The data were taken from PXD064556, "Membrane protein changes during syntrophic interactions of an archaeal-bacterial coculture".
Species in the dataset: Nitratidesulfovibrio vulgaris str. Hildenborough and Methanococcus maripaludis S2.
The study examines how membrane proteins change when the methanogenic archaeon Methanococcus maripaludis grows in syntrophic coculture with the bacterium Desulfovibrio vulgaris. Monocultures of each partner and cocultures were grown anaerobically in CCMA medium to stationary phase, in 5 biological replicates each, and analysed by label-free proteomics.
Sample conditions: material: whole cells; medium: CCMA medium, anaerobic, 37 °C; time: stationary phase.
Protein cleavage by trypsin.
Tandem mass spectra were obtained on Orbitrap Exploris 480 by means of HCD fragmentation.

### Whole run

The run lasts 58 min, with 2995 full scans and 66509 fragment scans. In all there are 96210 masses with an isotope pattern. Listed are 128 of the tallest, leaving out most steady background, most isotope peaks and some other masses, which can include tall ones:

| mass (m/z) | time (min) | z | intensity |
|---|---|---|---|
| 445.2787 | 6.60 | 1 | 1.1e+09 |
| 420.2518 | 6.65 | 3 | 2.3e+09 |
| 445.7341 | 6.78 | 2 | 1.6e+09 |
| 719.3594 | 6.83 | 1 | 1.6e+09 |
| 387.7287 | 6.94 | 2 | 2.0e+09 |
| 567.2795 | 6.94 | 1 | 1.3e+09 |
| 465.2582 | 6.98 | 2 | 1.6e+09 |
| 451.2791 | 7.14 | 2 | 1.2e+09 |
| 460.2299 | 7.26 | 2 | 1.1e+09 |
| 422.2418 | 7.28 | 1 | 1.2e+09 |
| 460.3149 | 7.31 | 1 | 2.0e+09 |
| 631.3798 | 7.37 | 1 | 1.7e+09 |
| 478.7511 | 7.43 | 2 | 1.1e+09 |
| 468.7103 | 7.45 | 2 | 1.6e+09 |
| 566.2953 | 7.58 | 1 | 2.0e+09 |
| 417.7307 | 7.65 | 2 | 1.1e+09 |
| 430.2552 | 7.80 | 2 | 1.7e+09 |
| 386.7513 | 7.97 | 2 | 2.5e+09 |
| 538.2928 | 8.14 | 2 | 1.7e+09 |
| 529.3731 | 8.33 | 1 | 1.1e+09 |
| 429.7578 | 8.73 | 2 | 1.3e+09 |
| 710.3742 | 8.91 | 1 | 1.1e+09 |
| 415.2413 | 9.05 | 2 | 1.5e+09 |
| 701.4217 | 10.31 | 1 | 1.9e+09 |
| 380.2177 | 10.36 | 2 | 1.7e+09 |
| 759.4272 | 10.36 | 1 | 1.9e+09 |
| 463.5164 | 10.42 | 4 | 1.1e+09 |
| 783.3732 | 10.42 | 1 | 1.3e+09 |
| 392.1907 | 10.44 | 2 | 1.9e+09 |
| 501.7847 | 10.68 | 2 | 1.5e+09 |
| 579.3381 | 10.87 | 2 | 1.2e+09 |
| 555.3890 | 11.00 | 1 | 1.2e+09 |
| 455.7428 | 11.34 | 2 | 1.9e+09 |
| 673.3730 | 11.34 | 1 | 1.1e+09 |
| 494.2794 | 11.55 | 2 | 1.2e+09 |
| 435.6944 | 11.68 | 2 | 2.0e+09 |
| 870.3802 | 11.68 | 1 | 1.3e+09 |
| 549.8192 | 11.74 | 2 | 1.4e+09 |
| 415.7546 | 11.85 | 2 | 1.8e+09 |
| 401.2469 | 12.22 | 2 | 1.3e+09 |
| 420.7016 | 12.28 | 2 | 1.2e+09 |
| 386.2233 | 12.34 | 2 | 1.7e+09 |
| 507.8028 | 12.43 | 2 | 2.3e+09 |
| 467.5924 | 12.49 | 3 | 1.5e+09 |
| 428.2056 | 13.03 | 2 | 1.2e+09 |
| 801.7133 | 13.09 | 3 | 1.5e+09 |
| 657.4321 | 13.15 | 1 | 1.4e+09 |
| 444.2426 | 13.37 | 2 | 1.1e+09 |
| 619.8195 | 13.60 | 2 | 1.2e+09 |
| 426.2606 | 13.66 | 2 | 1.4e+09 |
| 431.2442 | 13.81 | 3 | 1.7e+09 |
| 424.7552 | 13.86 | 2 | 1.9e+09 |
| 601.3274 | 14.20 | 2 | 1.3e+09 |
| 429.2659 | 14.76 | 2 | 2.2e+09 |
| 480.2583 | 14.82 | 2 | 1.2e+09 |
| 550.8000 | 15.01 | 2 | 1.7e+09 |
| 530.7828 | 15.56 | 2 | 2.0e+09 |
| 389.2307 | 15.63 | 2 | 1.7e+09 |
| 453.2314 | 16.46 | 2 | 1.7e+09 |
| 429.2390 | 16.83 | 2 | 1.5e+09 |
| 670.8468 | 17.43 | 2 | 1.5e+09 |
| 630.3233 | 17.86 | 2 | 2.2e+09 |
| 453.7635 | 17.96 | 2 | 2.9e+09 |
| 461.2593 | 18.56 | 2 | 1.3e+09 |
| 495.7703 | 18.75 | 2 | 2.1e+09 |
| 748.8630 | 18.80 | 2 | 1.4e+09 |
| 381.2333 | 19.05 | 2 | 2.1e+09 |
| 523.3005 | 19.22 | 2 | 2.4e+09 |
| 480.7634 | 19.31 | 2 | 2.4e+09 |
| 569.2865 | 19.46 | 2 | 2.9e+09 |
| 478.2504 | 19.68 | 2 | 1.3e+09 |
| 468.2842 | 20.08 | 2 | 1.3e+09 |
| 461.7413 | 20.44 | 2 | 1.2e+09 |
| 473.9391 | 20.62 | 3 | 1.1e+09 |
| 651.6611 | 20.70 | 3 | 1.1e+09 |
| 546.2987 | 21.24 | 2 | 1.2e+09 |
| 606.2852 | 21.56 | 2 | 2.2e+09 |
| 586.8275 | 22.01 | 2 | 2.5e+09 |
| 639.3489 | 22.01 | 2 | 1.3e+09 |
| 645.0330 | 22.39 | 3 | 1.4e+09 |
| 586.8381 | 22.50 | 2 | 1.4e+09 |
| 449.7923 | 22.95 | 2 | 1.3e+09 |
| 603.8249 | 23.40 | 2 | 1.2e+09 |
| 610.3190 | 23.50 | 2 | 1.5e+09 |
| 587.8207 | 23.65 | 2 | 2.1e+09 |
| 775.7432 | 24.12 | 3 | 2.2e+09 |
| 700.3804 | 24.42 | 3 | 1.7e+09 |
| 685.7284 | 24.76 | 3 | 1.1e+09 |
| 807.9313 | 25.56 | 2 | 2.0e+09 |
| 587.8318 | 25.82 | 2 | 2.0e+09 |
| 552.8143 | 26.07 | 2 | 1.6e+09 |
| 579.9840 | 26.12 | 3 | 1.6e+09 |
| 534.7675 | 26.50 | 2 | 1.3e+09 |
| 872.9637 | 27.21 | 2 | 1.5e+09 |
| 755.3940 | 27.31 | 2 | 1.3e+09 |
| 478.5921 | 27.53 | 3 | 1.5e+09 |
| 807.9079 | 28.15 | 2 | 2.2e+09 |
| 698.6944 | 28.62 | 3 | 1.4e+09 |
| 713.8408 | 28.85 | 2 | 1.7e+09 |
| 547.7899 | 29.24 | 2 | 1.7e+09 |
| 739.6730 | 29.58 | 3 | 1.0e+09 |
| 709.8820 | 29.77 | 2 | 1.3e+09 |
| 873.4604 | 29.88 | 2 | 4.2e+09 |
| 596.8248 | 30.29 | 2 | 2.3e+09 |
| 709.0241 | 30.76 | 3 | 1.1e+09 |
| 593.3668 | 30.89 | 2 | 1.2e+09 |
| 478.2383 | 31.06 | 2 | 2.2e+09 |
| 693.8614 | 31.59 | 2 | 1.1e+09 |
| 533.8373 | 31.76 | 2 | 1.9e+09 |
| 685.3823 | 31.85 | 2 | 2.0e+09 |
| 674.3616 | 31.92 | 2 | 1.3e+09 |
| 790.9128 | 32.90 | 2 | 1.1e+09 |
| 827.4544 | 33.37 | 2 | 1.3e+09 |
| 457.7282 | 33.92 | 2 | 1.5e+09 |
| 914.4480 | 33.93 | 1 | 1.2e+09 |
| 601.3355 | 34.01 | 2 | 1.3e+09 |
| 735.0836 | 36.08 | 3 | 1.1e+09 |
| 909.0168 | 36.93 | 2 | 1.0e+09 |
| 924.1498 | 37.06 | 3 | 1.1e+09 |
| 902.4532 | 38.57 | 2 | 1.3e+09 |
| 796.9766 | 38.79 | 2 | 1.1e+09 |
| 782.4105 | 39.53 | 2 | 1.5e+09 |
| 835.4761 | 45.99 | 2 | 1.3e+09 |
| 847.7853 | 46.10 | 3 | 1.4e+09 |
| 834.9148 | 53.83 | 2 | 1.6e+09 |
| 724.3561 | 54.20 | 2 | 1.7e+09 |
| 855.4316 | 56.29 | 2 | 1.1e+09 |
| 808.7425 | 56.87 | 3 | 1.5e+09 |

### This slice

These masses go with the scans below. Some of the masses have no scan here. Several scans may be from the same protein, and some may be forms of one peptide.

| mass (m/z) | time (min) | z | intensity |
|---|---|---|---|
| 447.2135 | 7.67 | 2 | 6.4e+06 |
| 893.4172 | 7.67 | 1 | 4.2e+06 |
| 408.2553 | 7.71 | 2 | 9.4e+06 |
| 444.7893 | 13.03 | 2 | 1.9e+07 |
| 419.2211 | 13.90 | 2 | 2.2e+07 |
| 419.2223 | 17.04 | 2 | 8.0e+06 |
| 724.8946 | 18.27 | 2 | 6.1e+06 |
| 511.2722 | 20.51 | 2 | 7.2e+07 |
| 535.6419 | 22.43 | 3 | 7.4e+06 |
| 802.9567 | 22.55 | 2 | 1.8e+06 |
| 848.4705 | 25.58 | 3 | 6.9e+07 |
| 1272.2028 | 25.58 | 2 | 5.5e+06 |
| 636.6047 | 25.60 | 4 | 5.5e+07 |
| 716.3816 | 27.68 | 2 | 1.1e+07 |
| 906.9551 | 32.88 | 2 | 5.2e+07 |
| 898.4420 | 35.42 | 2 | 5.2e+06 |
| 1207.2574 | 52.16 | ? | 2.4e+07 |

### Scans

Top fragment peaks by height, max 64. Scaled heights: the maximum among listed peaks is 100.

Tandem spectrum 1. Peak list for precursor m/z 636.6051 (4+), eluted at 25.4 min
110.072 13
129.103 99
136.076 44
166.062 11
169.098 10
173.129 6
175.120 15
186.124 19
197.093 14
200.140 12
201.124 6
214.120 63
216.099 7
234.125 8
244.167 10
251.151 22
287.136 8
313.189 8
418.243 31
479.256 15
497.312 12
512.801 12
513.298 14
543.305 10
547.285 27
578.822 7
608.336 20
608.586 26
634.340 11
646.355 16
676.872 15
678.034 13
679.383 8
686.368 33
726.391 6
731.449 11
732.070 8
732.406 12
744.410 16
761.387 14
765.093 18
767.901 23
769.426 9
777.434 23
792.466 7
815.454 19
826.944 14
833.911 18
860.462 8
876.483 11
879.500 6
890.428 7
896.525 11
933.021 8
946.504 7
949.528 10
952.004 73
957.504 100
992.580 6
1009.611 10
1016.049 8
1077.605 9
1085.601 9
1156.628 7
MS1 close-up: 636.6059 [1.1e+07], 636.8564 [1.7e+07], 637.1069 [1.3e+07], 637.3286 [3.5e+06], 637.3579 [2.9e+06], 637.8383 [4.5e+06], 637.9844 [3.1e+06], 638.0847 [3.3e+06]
Peak assignments: 957.504 y9 | 952.004 y18++ | 214.120 b2 | 136.076 Imm-Y | 686.368 y13++ | 418.243 y4 | 547.285 y5 | 777.434 y22+++ | 767.901 y14++ | 815.454 y23+++ | 186.124 a2 | 744.410 y21+++ | 646.355 y6 | 175.120 y1 | 479.256 y9++ | 761.387 y7 | 197.093 b2-NH3 | 200.140 internal AK | 634.340 y12-NH3++ | 896.525 b9 | 1009.611 b10 | 543.305 y10++ | 949.528 b18++ | 1085.601 y10 | 1016.049 y19++ | 313.189 b3 | 287.136 internal SQA | 1156.628 y11 | 216.099 internal SQ | 578.822 y11++ | 879.500 b9-NH3 | 173.129 internal SI-CO | 201.124 internal SI | 992.580 b10-NH3
Proposed peptide: VNVSIKPSALYSQAKPVDVEGSVR
Probability correct: 99%
Close rivals: none
Protein: L-glutamate gamma-semialdehyde dehydrogenase (putA, Q725V6, Nitratidesulfovibrio vulgaris)

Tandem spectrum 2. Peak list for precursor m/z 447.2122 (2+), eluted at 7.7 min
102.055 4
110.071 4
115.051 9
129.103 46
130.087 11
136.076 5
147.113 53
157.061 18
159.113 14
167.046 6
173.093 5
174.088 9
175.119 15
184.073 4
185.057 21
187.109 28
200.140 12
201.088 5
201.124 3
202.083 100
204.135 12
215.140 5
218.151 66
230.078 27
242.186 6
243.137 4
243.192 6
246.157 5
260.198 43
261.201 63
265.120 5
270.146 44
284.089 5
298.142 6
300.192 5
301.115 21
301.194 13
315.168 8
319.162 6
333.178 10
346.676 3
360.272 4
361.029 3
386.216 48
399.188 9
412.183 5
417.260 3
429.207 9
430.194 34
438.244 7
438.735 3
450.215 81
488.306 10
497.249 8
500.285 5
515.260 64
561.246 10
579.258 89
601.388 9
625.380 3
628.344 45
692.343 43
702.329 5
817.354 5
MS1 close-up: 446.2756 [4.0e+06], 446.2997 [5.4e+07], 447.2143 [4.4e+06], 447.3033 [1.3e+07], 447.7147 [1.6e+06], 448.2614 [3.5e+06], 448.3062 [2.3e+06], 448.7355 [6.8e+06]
Peak assignments: 202.083 b2 | 579.258 y5 | 450.215 y4 | 515.260 y5-CH4SO | 386.216 y4-CH4SO | 628.344 y6-CH4SO | 692.343 y6 | 185.057 b2-NH3 | 175.119 y1 | 561.246 y5-H2O | 174.088 a2 | 315.168 b3 | 298.142 b3-NH3 | 246.157 y2 | 102.055 Imm-E | 184.073 b2-H2O | 346.676 y6++
Proposed peptide: SNIEGM(ox)AR
Probability correct: 99%
Close rivals: none
Protein: L-glutamate gamma-semialdehyde dehydrogenase (putA, Q725V6, Nitratidesulfovibrio vulgaris)

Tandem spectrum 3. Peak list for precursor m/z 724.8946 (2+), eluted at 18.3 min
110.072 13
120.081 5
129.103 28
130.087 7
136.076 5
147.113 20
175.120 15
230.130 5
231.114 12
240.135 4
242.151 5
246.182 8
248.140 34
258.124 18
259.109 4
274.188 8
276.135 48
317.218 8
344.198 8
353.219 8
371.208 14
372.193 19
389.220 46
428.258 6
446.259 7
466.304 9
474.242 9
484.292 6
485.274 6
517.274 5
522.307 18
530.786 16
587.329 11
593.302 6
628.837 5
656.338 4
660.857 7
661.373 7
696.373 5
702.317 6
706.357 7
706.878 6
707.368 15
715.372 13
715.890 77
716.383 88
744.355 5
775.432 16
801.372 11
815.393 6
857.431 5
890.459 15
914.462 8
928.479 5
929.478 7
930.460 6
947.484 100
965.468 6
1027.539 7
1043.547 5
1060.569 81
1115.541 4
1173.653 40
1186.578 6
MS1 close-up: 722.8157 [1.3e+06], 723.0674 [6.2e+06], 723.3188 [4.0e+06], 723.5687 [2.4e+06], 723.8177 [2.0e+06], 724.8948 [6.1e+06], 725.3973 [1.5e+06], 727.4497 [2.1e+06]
Peak assignments: 947.484 y9 | 716.383 p-NH3++ | 1060.569 y10 | 715.890 p-H2O++ | 276.135 b2 | 389.220 b3 | 1173.653 y11 | 248.140 a2 | 129.103 y1-H2O | 147.113 y1 | 372.193 b3-NH3 | 258.124 b2-H2O | 530.786 y10++ | 775.432 y7 | 890.459 y8 | 371.208 b3-H2O | 587.329 y11++ | 474.242 y9++ | 246.182 y2 | 317.218 y3 | 446.259 y4 | 660.857 y12++ | 929.478 y9-H2O | 130.087 y1-NH3 | 593.302 b11-H2O++ | 485.274 b4-NH3 | 484.292 b4-H2O | 930.460 y9-NH3 | 1186.578 b11-NH3 | 120.081 Imm-F | 1043.547 y10-NH3 | 259.109 b2-NH3 | 1115.541 b10-NH3 | 656.338 b6-H2O
Proposed peptide: QFIIGDNSKEAVK
Probability correct: 99%
Close rivals: none
Protein: L-glutamate gamma-semialdehyde dehydrogenase (putA, Q725V6, Nitratidesulfovibrio vulgaris)

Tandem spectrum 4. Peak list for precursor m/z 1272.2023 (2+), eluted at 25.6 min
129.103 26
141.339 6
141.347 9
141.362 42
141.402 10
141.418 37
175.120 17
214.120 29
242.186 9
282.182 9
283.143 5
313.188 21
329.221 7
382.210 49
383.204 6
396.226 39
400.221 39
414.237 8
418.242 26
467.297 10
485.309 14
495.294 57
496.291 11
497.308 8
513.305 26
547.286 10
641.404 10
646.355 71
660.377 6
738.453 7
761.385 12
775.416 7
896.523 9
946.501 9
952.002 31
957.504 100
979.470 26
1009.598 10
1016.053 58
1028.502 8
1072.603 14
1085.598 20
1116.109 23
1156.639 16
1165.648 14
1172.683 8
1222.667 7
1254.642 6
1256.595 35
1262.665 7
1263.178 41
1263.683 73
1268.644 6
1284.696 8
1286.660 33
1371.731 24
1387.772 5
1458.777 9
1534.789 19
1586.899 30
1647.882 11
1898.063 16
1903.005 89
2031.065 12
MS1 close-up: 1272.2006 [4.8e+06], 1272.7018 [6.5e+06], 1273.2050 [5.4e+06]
Same neutral mass as scan 1, in a different charge state and at about the same time. The peaks in common include that scan's y5, y6, y7, y9, y10, y11, y18++ and y19++.
Peak assignments: 957.504 y9 | 1903.005 y18 | 1263.683 p-NH3++ | 646.355 y6 | 1016.053 y19++ | 495.294 b5-H2O | 382.210 b4-H2O | 400.221 b4 | 952.002 y18++ | 1586.899 b15 | 214.120 b2 | 513.305 b5 | 418.242 y4 | 1371.731 y13 | 1116.109 y21++ | 313.188 b3 | 1085.598 y10 | 1534.789 y14 | 175.120 y1 | 1156.639 y11 | 1898.063 b18 | 1165.648 y22++ | 1072.603 y20++ | 485.309 a5 | 761.385 y7 | 1647.882 y15 | 1009.598 b10 | 547.286 y5 | 641.404 b6 | 242.186 internal IK | 896.523 b9 | 1284.696 y12 | 1172.683 b11 | 414.237 internal NVSI | 738.453 b7 | 329.221 internal SIK | 1222.667 y23++ | 1387.772 b13
Proposed peptide: VNVSIKPSALYSQAKPVDVEGSVR
Probability correct: 99%
Close rivals: none
Protein: L-glutamate gamma-semialdehyde dehydrogenase (putA, Q725V6, Nitratidesulfovibrio vulgaris)

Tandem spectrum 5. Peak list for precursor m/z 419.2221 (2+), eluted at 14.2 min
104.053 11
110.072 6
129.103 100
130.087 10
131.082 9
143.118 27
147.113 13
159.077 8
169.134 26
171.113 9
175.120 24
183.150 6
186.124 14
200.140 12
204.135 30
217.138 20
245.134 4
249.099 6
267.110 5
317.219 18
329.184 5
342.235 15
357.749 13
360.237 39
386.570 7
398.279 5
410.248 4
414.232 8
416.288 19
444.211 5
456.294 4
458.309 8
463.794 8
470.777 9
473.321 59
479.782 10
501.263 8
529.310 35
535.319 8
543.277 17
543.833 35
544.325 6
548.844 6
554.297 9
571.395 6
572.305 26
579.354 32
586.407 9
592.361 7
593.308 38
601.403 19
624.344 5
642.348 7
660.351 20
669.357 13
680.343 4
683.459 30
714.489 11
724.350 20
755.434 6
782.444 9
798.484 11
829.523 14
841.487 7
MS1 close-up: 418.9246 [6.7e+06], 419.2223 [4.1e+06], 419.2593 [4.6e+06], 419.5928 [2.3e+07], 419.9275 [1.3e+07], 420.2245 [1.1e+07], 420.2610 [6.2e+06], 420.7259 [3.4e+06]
Peak assignments: 593.308 y5 | 529.310 y5-CH4SO | 175.120 y1 | 724.350 y6 | 217.138 a2 | 660.351 y6-CH4SO | 104.053 Imm-M | 245.134 b2
Proposed peptide: LMGM(ox)TIR
Probability correct: 90%
Close rivals: none
Protein: L-glutamate gamma-semialdehyde dehydrogenase (putA, Q725V6, Nitratidesulfovibrio vulgaris)

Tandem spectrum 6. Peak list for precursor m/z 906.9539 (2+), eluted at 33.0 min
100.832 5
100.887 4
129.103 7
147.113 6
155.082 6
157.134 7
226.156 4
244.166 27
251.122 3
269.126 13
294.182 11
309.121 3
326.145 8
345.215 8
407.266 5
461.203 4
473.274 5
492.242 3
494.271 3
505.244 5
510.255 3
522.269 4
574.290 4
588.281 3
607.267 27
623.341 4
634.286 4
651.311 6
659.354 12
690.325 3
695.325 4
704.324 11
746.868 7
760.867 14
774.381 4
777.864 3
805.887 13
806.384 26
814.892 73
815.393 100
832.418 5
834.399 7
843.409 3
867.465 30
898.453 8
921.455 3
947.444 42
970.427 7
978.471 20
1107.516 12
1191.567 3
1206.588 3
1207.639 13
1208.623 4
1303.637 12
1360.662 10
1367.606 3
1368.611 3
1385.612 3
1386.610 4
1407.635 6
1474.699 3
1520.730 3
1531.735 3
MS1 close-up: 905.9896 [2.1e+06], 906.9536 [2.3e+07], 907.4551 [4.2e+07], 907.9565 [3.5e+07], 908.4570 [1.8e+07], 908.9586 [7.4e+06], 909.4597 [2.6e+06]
Peak assignments: 815.393 y16++ isotope | 814.892 y16++ | 244.166 y2 | 806.384 y16-NH3++ | 978.471 y9 | 805.887 y16-H2O++ | 269.126 internal PGN | 1107.516 y10 | 1303.637 y12 | 659.354 y6 | 1360.662 y13 | 326.145 internal PGNG | 345.215 y3 | 157.134 a2 | 129.103 y1-H2O | 147.113 y1 | 473.274 y5 | 522.269 internal PGNGPV | 774.381 y7 | 226.156 y2-H2O | 1206.588 y11 | 1531.735 y15 | 921.455 y8 | 1474.699 y14
Proposed peptide: ALPGNGPVEGFDWGATPK
Probability correct: 99%
Close rivals: none
Protein: L-glutamate gamma-semialdehyde dehydrogenase (putA, Q725V6, Nitratidesulfovibrio vulgaris)

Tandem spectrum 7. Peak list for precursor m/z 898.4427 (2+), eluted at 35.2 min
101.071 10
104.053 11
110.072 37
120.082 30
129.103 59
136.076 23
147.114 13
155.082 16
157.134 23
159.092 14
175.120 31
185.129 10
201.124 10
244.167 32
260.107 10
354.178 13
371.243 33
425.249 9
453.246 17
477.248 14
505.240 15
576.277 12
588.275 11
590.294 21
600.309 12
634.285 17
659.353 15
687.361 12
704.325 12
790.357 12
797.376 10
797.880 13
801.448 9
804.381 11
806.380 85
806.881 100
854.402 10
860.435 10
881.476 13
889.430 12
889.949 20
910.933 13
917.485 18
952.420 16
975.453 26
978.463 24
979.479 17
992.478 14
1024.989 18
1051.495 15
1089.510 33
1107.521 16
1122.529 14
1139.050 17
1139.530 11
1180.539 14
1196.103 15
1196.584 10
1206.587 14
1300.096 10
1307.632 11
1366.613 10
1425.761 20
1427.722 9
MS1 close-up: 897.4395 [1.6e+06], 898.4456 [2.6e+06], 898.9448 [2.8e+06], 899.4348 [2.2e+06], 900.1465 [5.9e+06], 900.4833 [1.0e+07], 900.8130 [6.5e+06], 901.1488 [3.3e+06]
Peak assignments: 806.881 y16++ isotope | 806.380 y16++ | 129.103 y1-H2O | 1089.510 y10-H2O | 244.167 y2 | 120.082 Imm-F | 978.463 y9 | 157.134 a2 | 590.294 b7 | 1107.521 y10 | 659.353 y6 | 505.240 internal PGN(-nh3)GPV | 1206.587 y11 | 159.092 Imm-W | 797.880 y16-NH3++ | 147.114 y1 | 889.430 p-H2O++ | 185.129 b2 | 854.402 y17-NH3++ | 797.376 y16-H2O++
Proposed peptide: ALPGN(-nh3)GPVEGFDWGATPK
Probability correct: 30%
Close rivals: anything else - 70%
Protein: L-glutamate gamma-semialdehyde dehydrogenase (putA, Q725V6, Nitratidesulfovibrio vulgaris), if the peptide is right

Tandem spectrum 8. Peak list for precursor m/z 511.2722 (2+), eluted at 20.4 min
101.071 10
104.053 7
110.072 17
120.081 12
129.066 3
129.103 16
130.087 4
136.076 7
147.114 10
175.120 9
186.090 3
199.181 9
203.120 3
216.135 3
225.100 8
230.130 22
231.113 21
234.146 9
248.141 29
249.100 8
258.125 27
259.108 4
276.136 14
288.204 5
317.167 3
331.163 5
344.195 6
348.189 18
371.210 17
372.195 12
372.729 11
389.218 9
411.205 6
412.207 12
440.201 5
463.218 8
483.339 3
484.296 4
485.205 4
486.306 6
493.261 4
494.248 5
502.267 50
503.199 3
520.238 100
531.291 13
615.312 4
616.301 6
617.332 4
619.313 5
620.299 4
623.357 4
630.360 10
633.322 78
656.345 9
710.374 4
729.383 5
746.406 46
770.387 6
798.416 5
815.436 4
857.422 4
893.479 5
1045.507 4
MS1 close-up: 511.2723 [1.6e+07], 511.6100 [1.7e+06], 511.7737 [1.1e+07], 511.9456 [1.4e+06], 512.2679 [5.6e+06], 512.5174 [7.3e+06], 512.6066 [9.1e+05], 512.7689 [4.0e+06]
Relative to scan 3, the neutral mass is about 427.24 Da lighter. Recurring here: scan 3's b2, b3 and y1. Shifted by that mass, divided by the ion's charge: that scan's y7 to 348.189 (y3 here), y8 to 463.218 (y4 here), y9 to 520.238 (y5 here), y10 to 633.322 (y6 here), y10++ to 317.167 (y6++ here).
Peak assignments: 520.238 y5 | 633.322 y6 | 502.267 p-H2O++ | 746.406 y7 | 248.141 a2 | 258.125 b2-H2O | 348.189 y3 | 371.210 b3-H2O | 129.103 y1-H2O | 276.136 b2 | 372.195 b3-NH3 | 120.081 Imm-F | 101.071 a1 | 147.114 y1 | 234.146 y2 | 389.218 b3 | 656.345 b6-H2O | 463.218 y4 | 616.301 y6-NH3 | 770.387 b7-H2O | 893.479 y8 | 331.163 y3-NH3 | 729.383 y7-NH3 | 615.312 y6-H2O | 484.296 b4-H2O | 259.108 b2-NH3 | 130.087 y1-NH3 | 857.422 b8-H2O | 216.135 y2-H2O | 317.167 y6++
Proposed peptide: QFIIGDNSK
Probability correct: 99%
Close rivals: none
Protein: L-glutamate gamma-semialdehyde dehydrogenase (putA, Q725V6, Nitratidesulfovibrio vulgaris)
Likely co-fragmented peptide: FKDVEVGQVNEIR, charge 3, m/z 511.61; its peaks: 175.120 y1 | 288.204 y2 | 531.291 y4 | 619.313 b5 | 630.360 y5 | 815.436 y7

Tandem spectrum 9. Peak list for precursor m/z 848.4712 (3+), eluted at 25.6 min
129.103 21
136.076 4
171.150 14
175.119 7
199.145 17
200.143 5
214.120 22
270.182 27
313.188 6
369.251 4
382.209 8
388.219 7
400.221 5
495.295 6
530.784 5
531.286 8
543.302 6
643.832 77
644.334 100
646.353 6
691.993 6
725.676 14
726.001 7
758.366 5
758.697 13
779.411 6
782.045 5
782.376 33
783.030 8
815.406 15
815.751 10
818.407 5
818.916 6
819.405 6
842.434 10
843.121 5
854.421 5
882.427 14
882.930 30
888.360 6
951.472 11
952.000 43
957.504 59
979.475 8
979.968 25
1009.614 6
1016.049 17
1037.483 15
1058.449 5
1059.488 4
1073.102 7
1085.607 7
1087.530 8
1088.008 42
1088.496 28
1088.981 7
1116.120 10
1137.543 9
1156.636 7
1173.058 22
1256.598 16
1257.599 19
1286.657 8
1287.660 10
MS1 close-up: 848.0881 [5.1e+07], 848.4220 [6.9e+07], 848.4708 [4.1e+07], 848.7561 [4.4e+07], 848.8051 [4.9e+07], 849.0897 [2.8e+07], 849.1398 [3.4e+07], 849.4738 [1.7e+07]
The same neutral mass as scan 1, in a different charge state and at about the same time. The peaks in common include scan 1's y1, y6, y9, y10, y10++, y11, y18++ and y19++.
Peak assignments: 957.504 y9 | 952.000 y18++ | 214.120 b2 | 1016.049 y19++ | 1116.120 y21++ | 842.434 y8-H2O | 382.209 b4-H2O | 1085.607 y10 | 1156.636 y11 | 175.119 y1 | 646.353 y6 | 543.302 y10++ | 495.295 b5-H2O | 1009.614 b10 | 313.188 b3 | 400.221 b4 | 136.076 Imm-Y
Proposed peptide: VNVSIKPSALYSQAKPVDVEGSVR
Probability correct: 90%
Close rivals: none
Protein: L-glutamate gamma-semialdehyde dehydrogenase (putA, Q725V6, Nitratidesulfovibrio vulgaris)
Likely co-fragmented peptide: VVAVTDGHGAAYDPEGLDRAELMR, charge 3, m/z 848.09; its peaks: 199.145 b2 | 270.182 b3 | 369.251 b4 | 779.411 b8 | 1256.598 b13 | 1286.657 y11

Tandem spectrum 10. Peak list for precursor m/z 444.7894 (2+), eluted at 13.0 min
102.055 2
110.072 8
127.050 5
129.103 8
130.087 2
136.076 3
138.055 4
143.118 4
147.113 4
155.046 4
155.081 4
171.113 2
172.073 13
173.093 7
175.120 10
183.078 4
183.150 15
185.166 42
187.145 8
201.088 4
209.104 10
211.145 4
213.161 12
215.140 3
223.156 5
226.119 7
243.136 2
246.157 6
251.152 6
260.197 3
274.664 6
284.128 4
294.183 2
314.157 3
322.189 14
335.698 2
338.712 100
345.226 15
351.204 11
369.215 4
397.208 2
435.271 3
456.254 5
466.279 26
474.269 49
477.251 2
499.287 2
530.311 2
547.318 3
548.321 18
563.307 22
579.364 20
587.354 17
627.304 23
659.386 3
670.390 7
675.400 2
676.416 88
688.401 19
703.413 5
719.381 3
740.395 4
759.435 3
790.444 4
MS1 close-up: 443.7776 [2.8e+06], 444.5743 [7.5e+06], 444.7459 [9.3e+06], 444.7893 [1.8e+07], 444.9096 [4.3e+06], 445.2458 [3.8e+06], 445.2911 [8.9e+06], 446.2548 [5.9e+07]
Peak assignments: 338.712 y5++ | 676.416 y5 | 185.166 a2 | 466.279 y3 | 579.364 y4 | 183.150 internal PI-CO | 213.161 b2 | 129.103 y1-H2O | 211.145 internal PI | 147.113 y1 | 659.386 y5-NH3 | 136.076 Imm-Y | 530.311 internal PIYR | 130.087 y1-NH3
Proposed peptide: LVPIYRK
Probability correct: 95%
Close rivals: none
Protein: L-glutamate gamma-semialdehyde dehydrogenase (putA, Q725V6, Nitratidesulfovibrio vulgaris)

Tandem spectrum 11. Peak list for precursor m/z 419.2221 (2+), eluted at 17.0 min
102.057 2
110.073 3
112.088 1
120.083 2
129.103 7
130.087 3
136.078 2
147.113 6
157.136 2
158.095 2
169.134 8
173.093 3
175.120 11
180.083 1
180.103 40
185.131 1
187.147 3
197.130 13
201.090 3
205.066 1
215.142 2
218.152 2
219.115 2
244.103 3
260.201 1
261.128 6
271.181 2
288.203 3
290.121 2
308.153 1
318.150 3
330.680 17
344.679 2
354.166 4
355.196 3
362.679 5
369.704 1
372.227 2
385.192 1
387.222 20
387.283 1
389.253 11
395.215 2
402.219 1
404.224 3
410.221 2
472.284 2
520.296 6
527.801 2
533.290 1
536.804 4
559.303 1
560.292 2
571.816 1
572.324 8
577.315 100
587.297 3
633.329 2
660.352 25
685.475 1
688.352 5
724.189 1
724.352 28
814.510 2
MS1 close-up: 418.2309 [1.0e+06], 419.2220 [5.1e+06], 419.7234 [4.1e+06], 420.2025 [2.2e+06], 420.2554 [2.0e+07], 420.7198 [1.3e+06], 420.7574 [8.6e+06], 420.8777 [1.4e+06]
Peak assignments: 577.315 y5 | 724.352 y6 | 660.352 y6-CH4SO | 387.222 p-CH4SO++ | 330.680 y6-CH4SO++ | 197.130 b2-CH4SO | 175.120 y1 | 389.253 y3 | 261.128 b2 | 520.296 y4 | 362.679 y6++ | 354.166 y6-NH3++ | 288.203 y2 | 318.150 b3 | 187.147 internal TI-CO | 158.095 y1-NH3 | 215.142 internal TI | 560.292 y5-NH3 | 372.227 y3-NH3 | 290.121 internal GMT | 271.181 y2-NH3 | 205.066 internal M(ox)G | 559.303 y5-H2O | 385.192 b4-CH4SO | 112.088 Imm-R-NH3
Proposed peptide: LM(ox)GMTIR
Probability correct: 99%
Close rivals: none
Protein: L-glutamate gamma-semialdehyde dehydrogenase (putA, Q725V6, Nitratidesulfovibrio vulgaris)

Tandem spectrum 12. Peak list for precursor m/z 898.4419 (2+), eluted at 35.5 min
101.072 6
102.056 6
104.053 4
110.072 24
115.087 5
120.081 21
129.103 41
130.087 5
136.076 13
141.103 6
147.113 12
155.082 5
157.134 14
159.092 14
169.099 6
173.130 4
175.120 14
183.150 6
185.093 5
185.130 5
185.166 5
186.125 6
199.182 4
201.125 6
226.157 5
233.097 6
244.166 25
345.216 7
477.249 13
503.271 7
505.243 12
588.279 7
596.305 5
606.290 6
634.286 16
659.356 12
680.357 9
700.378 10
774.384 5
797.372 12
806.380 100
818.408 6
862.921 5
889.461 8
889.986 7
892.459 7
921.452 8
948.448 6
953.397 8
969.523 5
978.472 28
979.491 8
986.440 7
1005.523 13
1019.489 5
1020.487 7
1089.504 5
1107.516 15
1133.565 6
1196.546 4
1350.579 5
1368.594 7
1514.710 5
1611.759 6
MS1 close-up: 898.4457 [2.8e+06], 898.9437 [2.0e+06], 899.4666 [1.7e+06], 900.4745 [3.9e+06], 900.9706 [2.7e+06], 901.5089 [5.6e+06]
Relative to scan 6, the neutral mass is about 17.02 Da lighter. Recurring here: scan 6's y1, y2, y3, y6, y7, y8, y9 and y10. Moved by the same mass, divided by the ion's charge: that scan's y15 to 1514.710, y16++ to 806.380.
Peak assignments: 806.380 y16++ | 129.103 y1-H2O | 978.472 y9 | 244.166 y2 | 120.081 Imm-F | 1107.516 y10 | 159.092 Imm-W | 157.134 a2 | 505.243 internal PGN(-nh3)GPV | 659.356 y6 | 147.113 y1 | 797.372 y16-H2O++ | 921.452 y8 | 345.216 y3 | 818.408 b9 | 102.056 Imm-E | 1611.759 y16 | 1514.710 y15 | 155.082 internal PG | 862.921 y17++ | 774.384 y7 | 1089.504 y10-H2O | 185.130 b2 | 130.087 y1-NH3 | 226.157 y2-H2O
Proposed peptide: ALPGN(-nh3)GPVEGFDWGATPK
Probability correct: 70%
Close rivals: anything else - 30%
Protein: L-glutamate gamma-semialdehyde dehydrogenase (putA, Q725V6, Nitratidesulfovibrio vulgaris), if the peptide is right

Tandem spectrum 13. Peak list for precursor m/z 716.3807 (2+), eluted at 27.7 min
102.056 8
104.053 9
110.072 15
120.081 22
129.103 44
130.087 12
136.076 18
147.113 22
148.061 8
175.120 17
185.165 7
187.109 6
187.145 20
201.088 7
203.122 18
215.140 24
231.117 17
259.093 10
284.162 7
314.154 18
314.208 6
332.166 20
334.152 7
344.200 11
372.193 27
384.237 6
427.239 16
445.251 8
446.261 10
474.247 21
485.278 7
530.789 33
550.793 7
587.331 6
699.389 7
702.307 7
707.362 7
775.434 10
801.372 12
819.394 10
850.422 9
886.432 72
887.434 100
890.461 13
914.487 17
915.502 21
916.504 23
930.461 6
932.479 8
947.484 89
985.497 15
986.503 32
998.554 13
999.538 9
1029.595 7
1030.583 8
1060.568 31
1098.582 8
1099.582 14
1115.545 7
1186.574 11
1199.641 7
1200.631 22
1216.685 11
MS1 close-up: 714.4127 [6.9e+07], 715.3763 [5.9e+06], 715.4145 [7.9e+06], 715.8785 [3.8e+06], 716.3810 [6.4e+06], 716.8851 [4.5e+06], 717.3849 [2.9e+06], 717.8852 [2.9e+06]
Compared with scan 3, the neutral mass is about 17.03 Da lighter. The peaks in common include that scan's y4, y7, y8, y9, y9++, y10, y10++ and y11++. Moved by the same mass: that scan's b3 to 372.193.
Peak assignments: 947.484 y9 | 129.103 y1-H2O | 530.789 y10++ | 986.503 b9 | 1060.568 y10 | 372.193 b3 | 120.081 Imm-F | 147.113 y1 | 474.247 y9++ | 231.117 a2 | 890.461 y8 | 130.087 y1-NH3 | 1186.574 b11 | 344.200 a3 | 446.261 y4 | 775.434 y7 | 102.056 Imm-E | 485.278 b4 | 1115.545 b10 | 587.331 y11++ | 930.461 y9-NH3
Proposed peptide: (pyro)-QFIIGDNSKEAVK
Probability correct: 99%
Close rivals: none
Protein: L-glutamate gamma-semialdehyde dehydrogenase (putA, Q725V6, Nitratidesulfovibrio vulgaris)

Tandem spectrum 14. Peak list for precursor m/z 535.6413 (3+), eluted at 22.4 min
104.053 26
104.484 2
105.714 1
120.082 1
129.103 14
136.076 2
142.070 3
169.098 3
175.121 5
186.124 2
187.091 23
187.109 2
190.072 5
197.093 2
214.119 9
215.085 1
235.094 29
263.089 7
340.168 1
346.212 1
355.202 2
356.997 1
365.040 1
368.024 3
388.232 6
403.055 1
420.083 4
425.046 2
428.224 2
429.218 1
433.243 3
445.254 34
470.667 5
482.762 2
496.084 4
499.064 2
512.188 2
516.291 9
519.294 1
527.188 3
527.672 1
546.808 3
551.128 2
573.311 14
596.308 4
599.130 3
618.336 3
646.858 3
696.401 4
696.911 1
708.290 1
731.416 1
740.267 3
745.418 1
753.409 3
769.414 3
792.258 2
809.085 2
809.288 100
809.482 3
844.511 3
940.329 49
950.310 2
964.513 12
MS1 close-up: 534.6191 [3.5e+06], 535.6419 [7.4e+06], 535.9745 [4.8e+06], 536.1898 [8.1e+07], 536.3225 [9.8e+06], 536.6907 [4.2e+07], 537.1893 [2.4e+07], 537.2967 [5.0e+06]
Compared with scan 4, this peptide measures about 938.49 Da lighter. Recurring here: scan 4's b2. Moved by the same mass, divided by the ion's charge: scan 4's y12 to 346.212 (y3 here), y13 to 433.243 (y4 here), y14 to 596.308 (y5 here), y18 to 964.513 (y9 here), y18++ to 482.762 (y9++ here).
Peak assignments: 129.103 y1-H2O | 964.513 y9 | 214.119 b2 | 596.308 y5 | 696.401 y13++ | 546.808 y10++ | 753.409 y14++ | 433.243 y4 | 646.858 y12++ | 136.076 Imm-Y | 355.202 y6++ | 186.124 a2 | 482.762 y9++ | 197.093 b2-NH3 | 346.212 y3
Proposed peptide: VNVSIKPSALYSQAK
Probability correct: 90%
Close rivals: none
Protein: L-glutamate gamma-semialdehyde dehydrogenase (putA, Q725V6, Nitratidesulfovibrio vulgaris)

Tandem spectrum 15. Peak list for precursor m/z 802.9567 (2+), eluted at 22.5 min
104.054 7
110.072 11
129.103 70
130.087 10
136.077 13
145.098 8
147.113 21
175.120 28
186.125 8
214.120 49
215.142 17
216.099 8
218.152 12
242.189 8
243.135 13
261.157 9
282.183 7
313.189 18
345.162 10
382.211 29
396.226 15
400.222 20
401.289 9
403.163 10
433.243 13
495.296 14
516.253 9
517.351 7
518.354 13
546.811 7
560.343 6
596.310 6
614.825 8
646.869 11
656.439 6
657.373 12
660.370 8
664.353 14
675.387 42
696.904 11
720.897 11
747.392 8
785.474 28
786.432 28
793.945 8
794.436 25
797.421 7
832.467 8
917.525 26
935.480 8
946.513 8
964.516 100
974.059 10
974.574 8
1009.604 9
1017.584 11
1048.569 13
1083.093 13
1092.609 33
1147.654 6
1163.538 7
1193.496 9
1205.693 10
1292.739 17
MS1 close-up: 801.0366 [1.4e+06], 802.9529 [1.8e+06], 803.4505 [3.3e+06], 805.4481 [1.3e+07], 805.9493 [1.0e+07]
Same neutral mass as scan 14, at another charge and at about the same time. Recurring here: scan 14's b2, y4, y5, y9, y10++ and y12++.
Peak assignments: 964.516 y9 | 129.103 y1-H2O | 214.120 b2 | 1092.609 y10 | 382.211 b4-H2O | 794.436 p-NH3++ | 147.113 y1 | 400.222 b4 | 313.189 b3 | 1292.739 y12 | 495.296 b5-H2O | 433.243 y4 | 136.077 Imm-Y | 218.152 y2 | 720.897 b14-H2O++ | 646.869 y12++ | 1205.693 y11 | 130.087 y1-NH3 | 1009.604 b10 | 793.945 p-H2O++ | 216.099 internal SQ | 186.125 a2 | 946.513 y9-H2O | 242.189 internal IK | 546.811 y10++ | 596.310 y5
Proposed peptide: VNVSIKPSALYSQAK
Probability correct: 99%
Close rivals: none
Protein: L-glutamate gamma-semialdehyde dehydrogenase (putA, Q725V6, Nitratidesulfovibrio vulgaris)

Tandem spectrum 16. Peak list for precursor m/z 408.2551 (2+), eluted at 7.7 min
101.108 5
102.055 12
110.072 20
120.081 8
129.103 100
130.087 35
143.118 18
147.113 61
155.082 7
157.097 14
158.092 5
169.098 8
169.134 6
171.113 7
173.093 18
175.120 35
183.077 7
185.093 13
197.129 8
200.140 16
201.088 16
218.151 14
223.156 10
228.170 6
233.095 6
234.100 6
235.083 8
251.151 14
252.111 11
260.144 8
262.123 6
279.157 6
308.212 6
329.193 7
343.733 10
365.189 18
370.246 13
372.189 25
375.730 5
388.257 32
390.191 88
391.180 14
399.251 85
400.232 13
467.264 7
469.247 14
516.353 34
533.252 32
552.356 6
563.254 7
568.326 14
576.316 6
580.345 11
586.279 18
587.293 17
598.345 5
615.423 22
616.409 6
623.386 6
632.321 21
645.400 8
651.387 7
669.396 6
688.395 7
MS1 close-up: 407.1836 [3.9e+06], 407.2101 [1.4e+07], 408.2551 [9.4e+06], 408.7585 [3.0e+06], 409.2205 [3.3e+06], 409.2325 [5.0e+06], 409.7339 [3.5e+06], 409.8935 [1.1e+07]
Peak assignments: 129.103 y1-H2O | 399.251 p-H2O++ | 147.113 y1 | 130.087 y1-NH3 | 516.353 y5 | 388.257 y4 | 615.423 y6 | 173.093 a2 | 200.140 y2-H2O | 201.088 b2 | 218.151 y2 | 370.246 y4-H2O | 102.055 a1 | 580.345 b6-H2O | 343.733 y7++ | 183.077 b2-H2O | 651.387 b7-H2O | 467.264 b5-H2O | 669.396 b7 | 308.212 y6++ | 101.108 Imm-K
Proposed peptide: EAVKGLAK
Probability correct: 99%
Close rivals: none
Protein: L-glutamate gamma-semialdehyde dehydrogenase (putA, Q725V6, Nitratidesulfovibrio vulgaris)

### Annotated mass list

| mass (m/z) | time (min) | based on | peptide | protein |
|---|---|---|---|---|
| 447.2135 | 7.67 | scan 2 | SNIEGM(ox)AR | putA |
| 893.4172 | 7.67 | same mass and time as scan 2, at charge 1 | SNIEGM(ox)AR | putA |
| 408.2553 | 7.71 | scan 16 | EAVKGLAK | putA |
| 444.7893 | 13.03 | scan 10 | LVPIYRK | putA |
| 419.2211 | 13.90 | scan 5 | LMGM(ox)TIR | putA |
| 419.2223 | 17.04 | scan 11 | LM(ox)GMTIR | putA |
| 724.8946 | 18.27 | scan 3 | QFIIGDNSKEAVK | putA |
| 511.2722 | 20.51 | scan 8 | QFIIGDNSK | putA |
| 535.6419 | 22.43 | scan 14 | VNVSIKPSALYSQAK | putA |
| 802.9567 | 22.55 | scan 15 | VNVSIKPSALYSQAK | putA |
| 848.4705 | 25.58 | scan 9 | VNVSIKPSALYSQAKPVDVEGSVR | putA |
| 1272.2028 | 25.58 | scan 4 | VNVSIKPSALYSQAKPVDVEGSVR | putA |
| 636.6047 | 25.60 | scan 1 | VNVSIKPSALYSQAKPVDVEGSVR | putA |
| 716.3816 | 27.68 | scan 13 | (pyro)-QFIIGDNSKEAVK | putA |
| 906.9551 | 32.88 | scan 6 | ALPGNGPVEGFDWGATPK | putA |
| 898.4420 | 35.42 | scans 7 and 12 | ALPGN(-nh3)GPVEGFDWGATPK (uncertain) | putA, if the peptide is right |
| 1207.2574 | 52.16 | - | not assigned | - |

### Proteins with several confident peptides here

- Scans 1, 2, 3, 4, 5, 6, 8, 9, 10, 11, 13, 14, 15 and 16: 9 peptides of L-glutamate gamma-semialdehyde dehydrogenase (putA, Q725V6, Nitratidesulfovibrio vulgaris). These scans cover residues 104-135, 181-222 and 228-234 of its 1006 residues. Scans 7 and 12 may belong here too.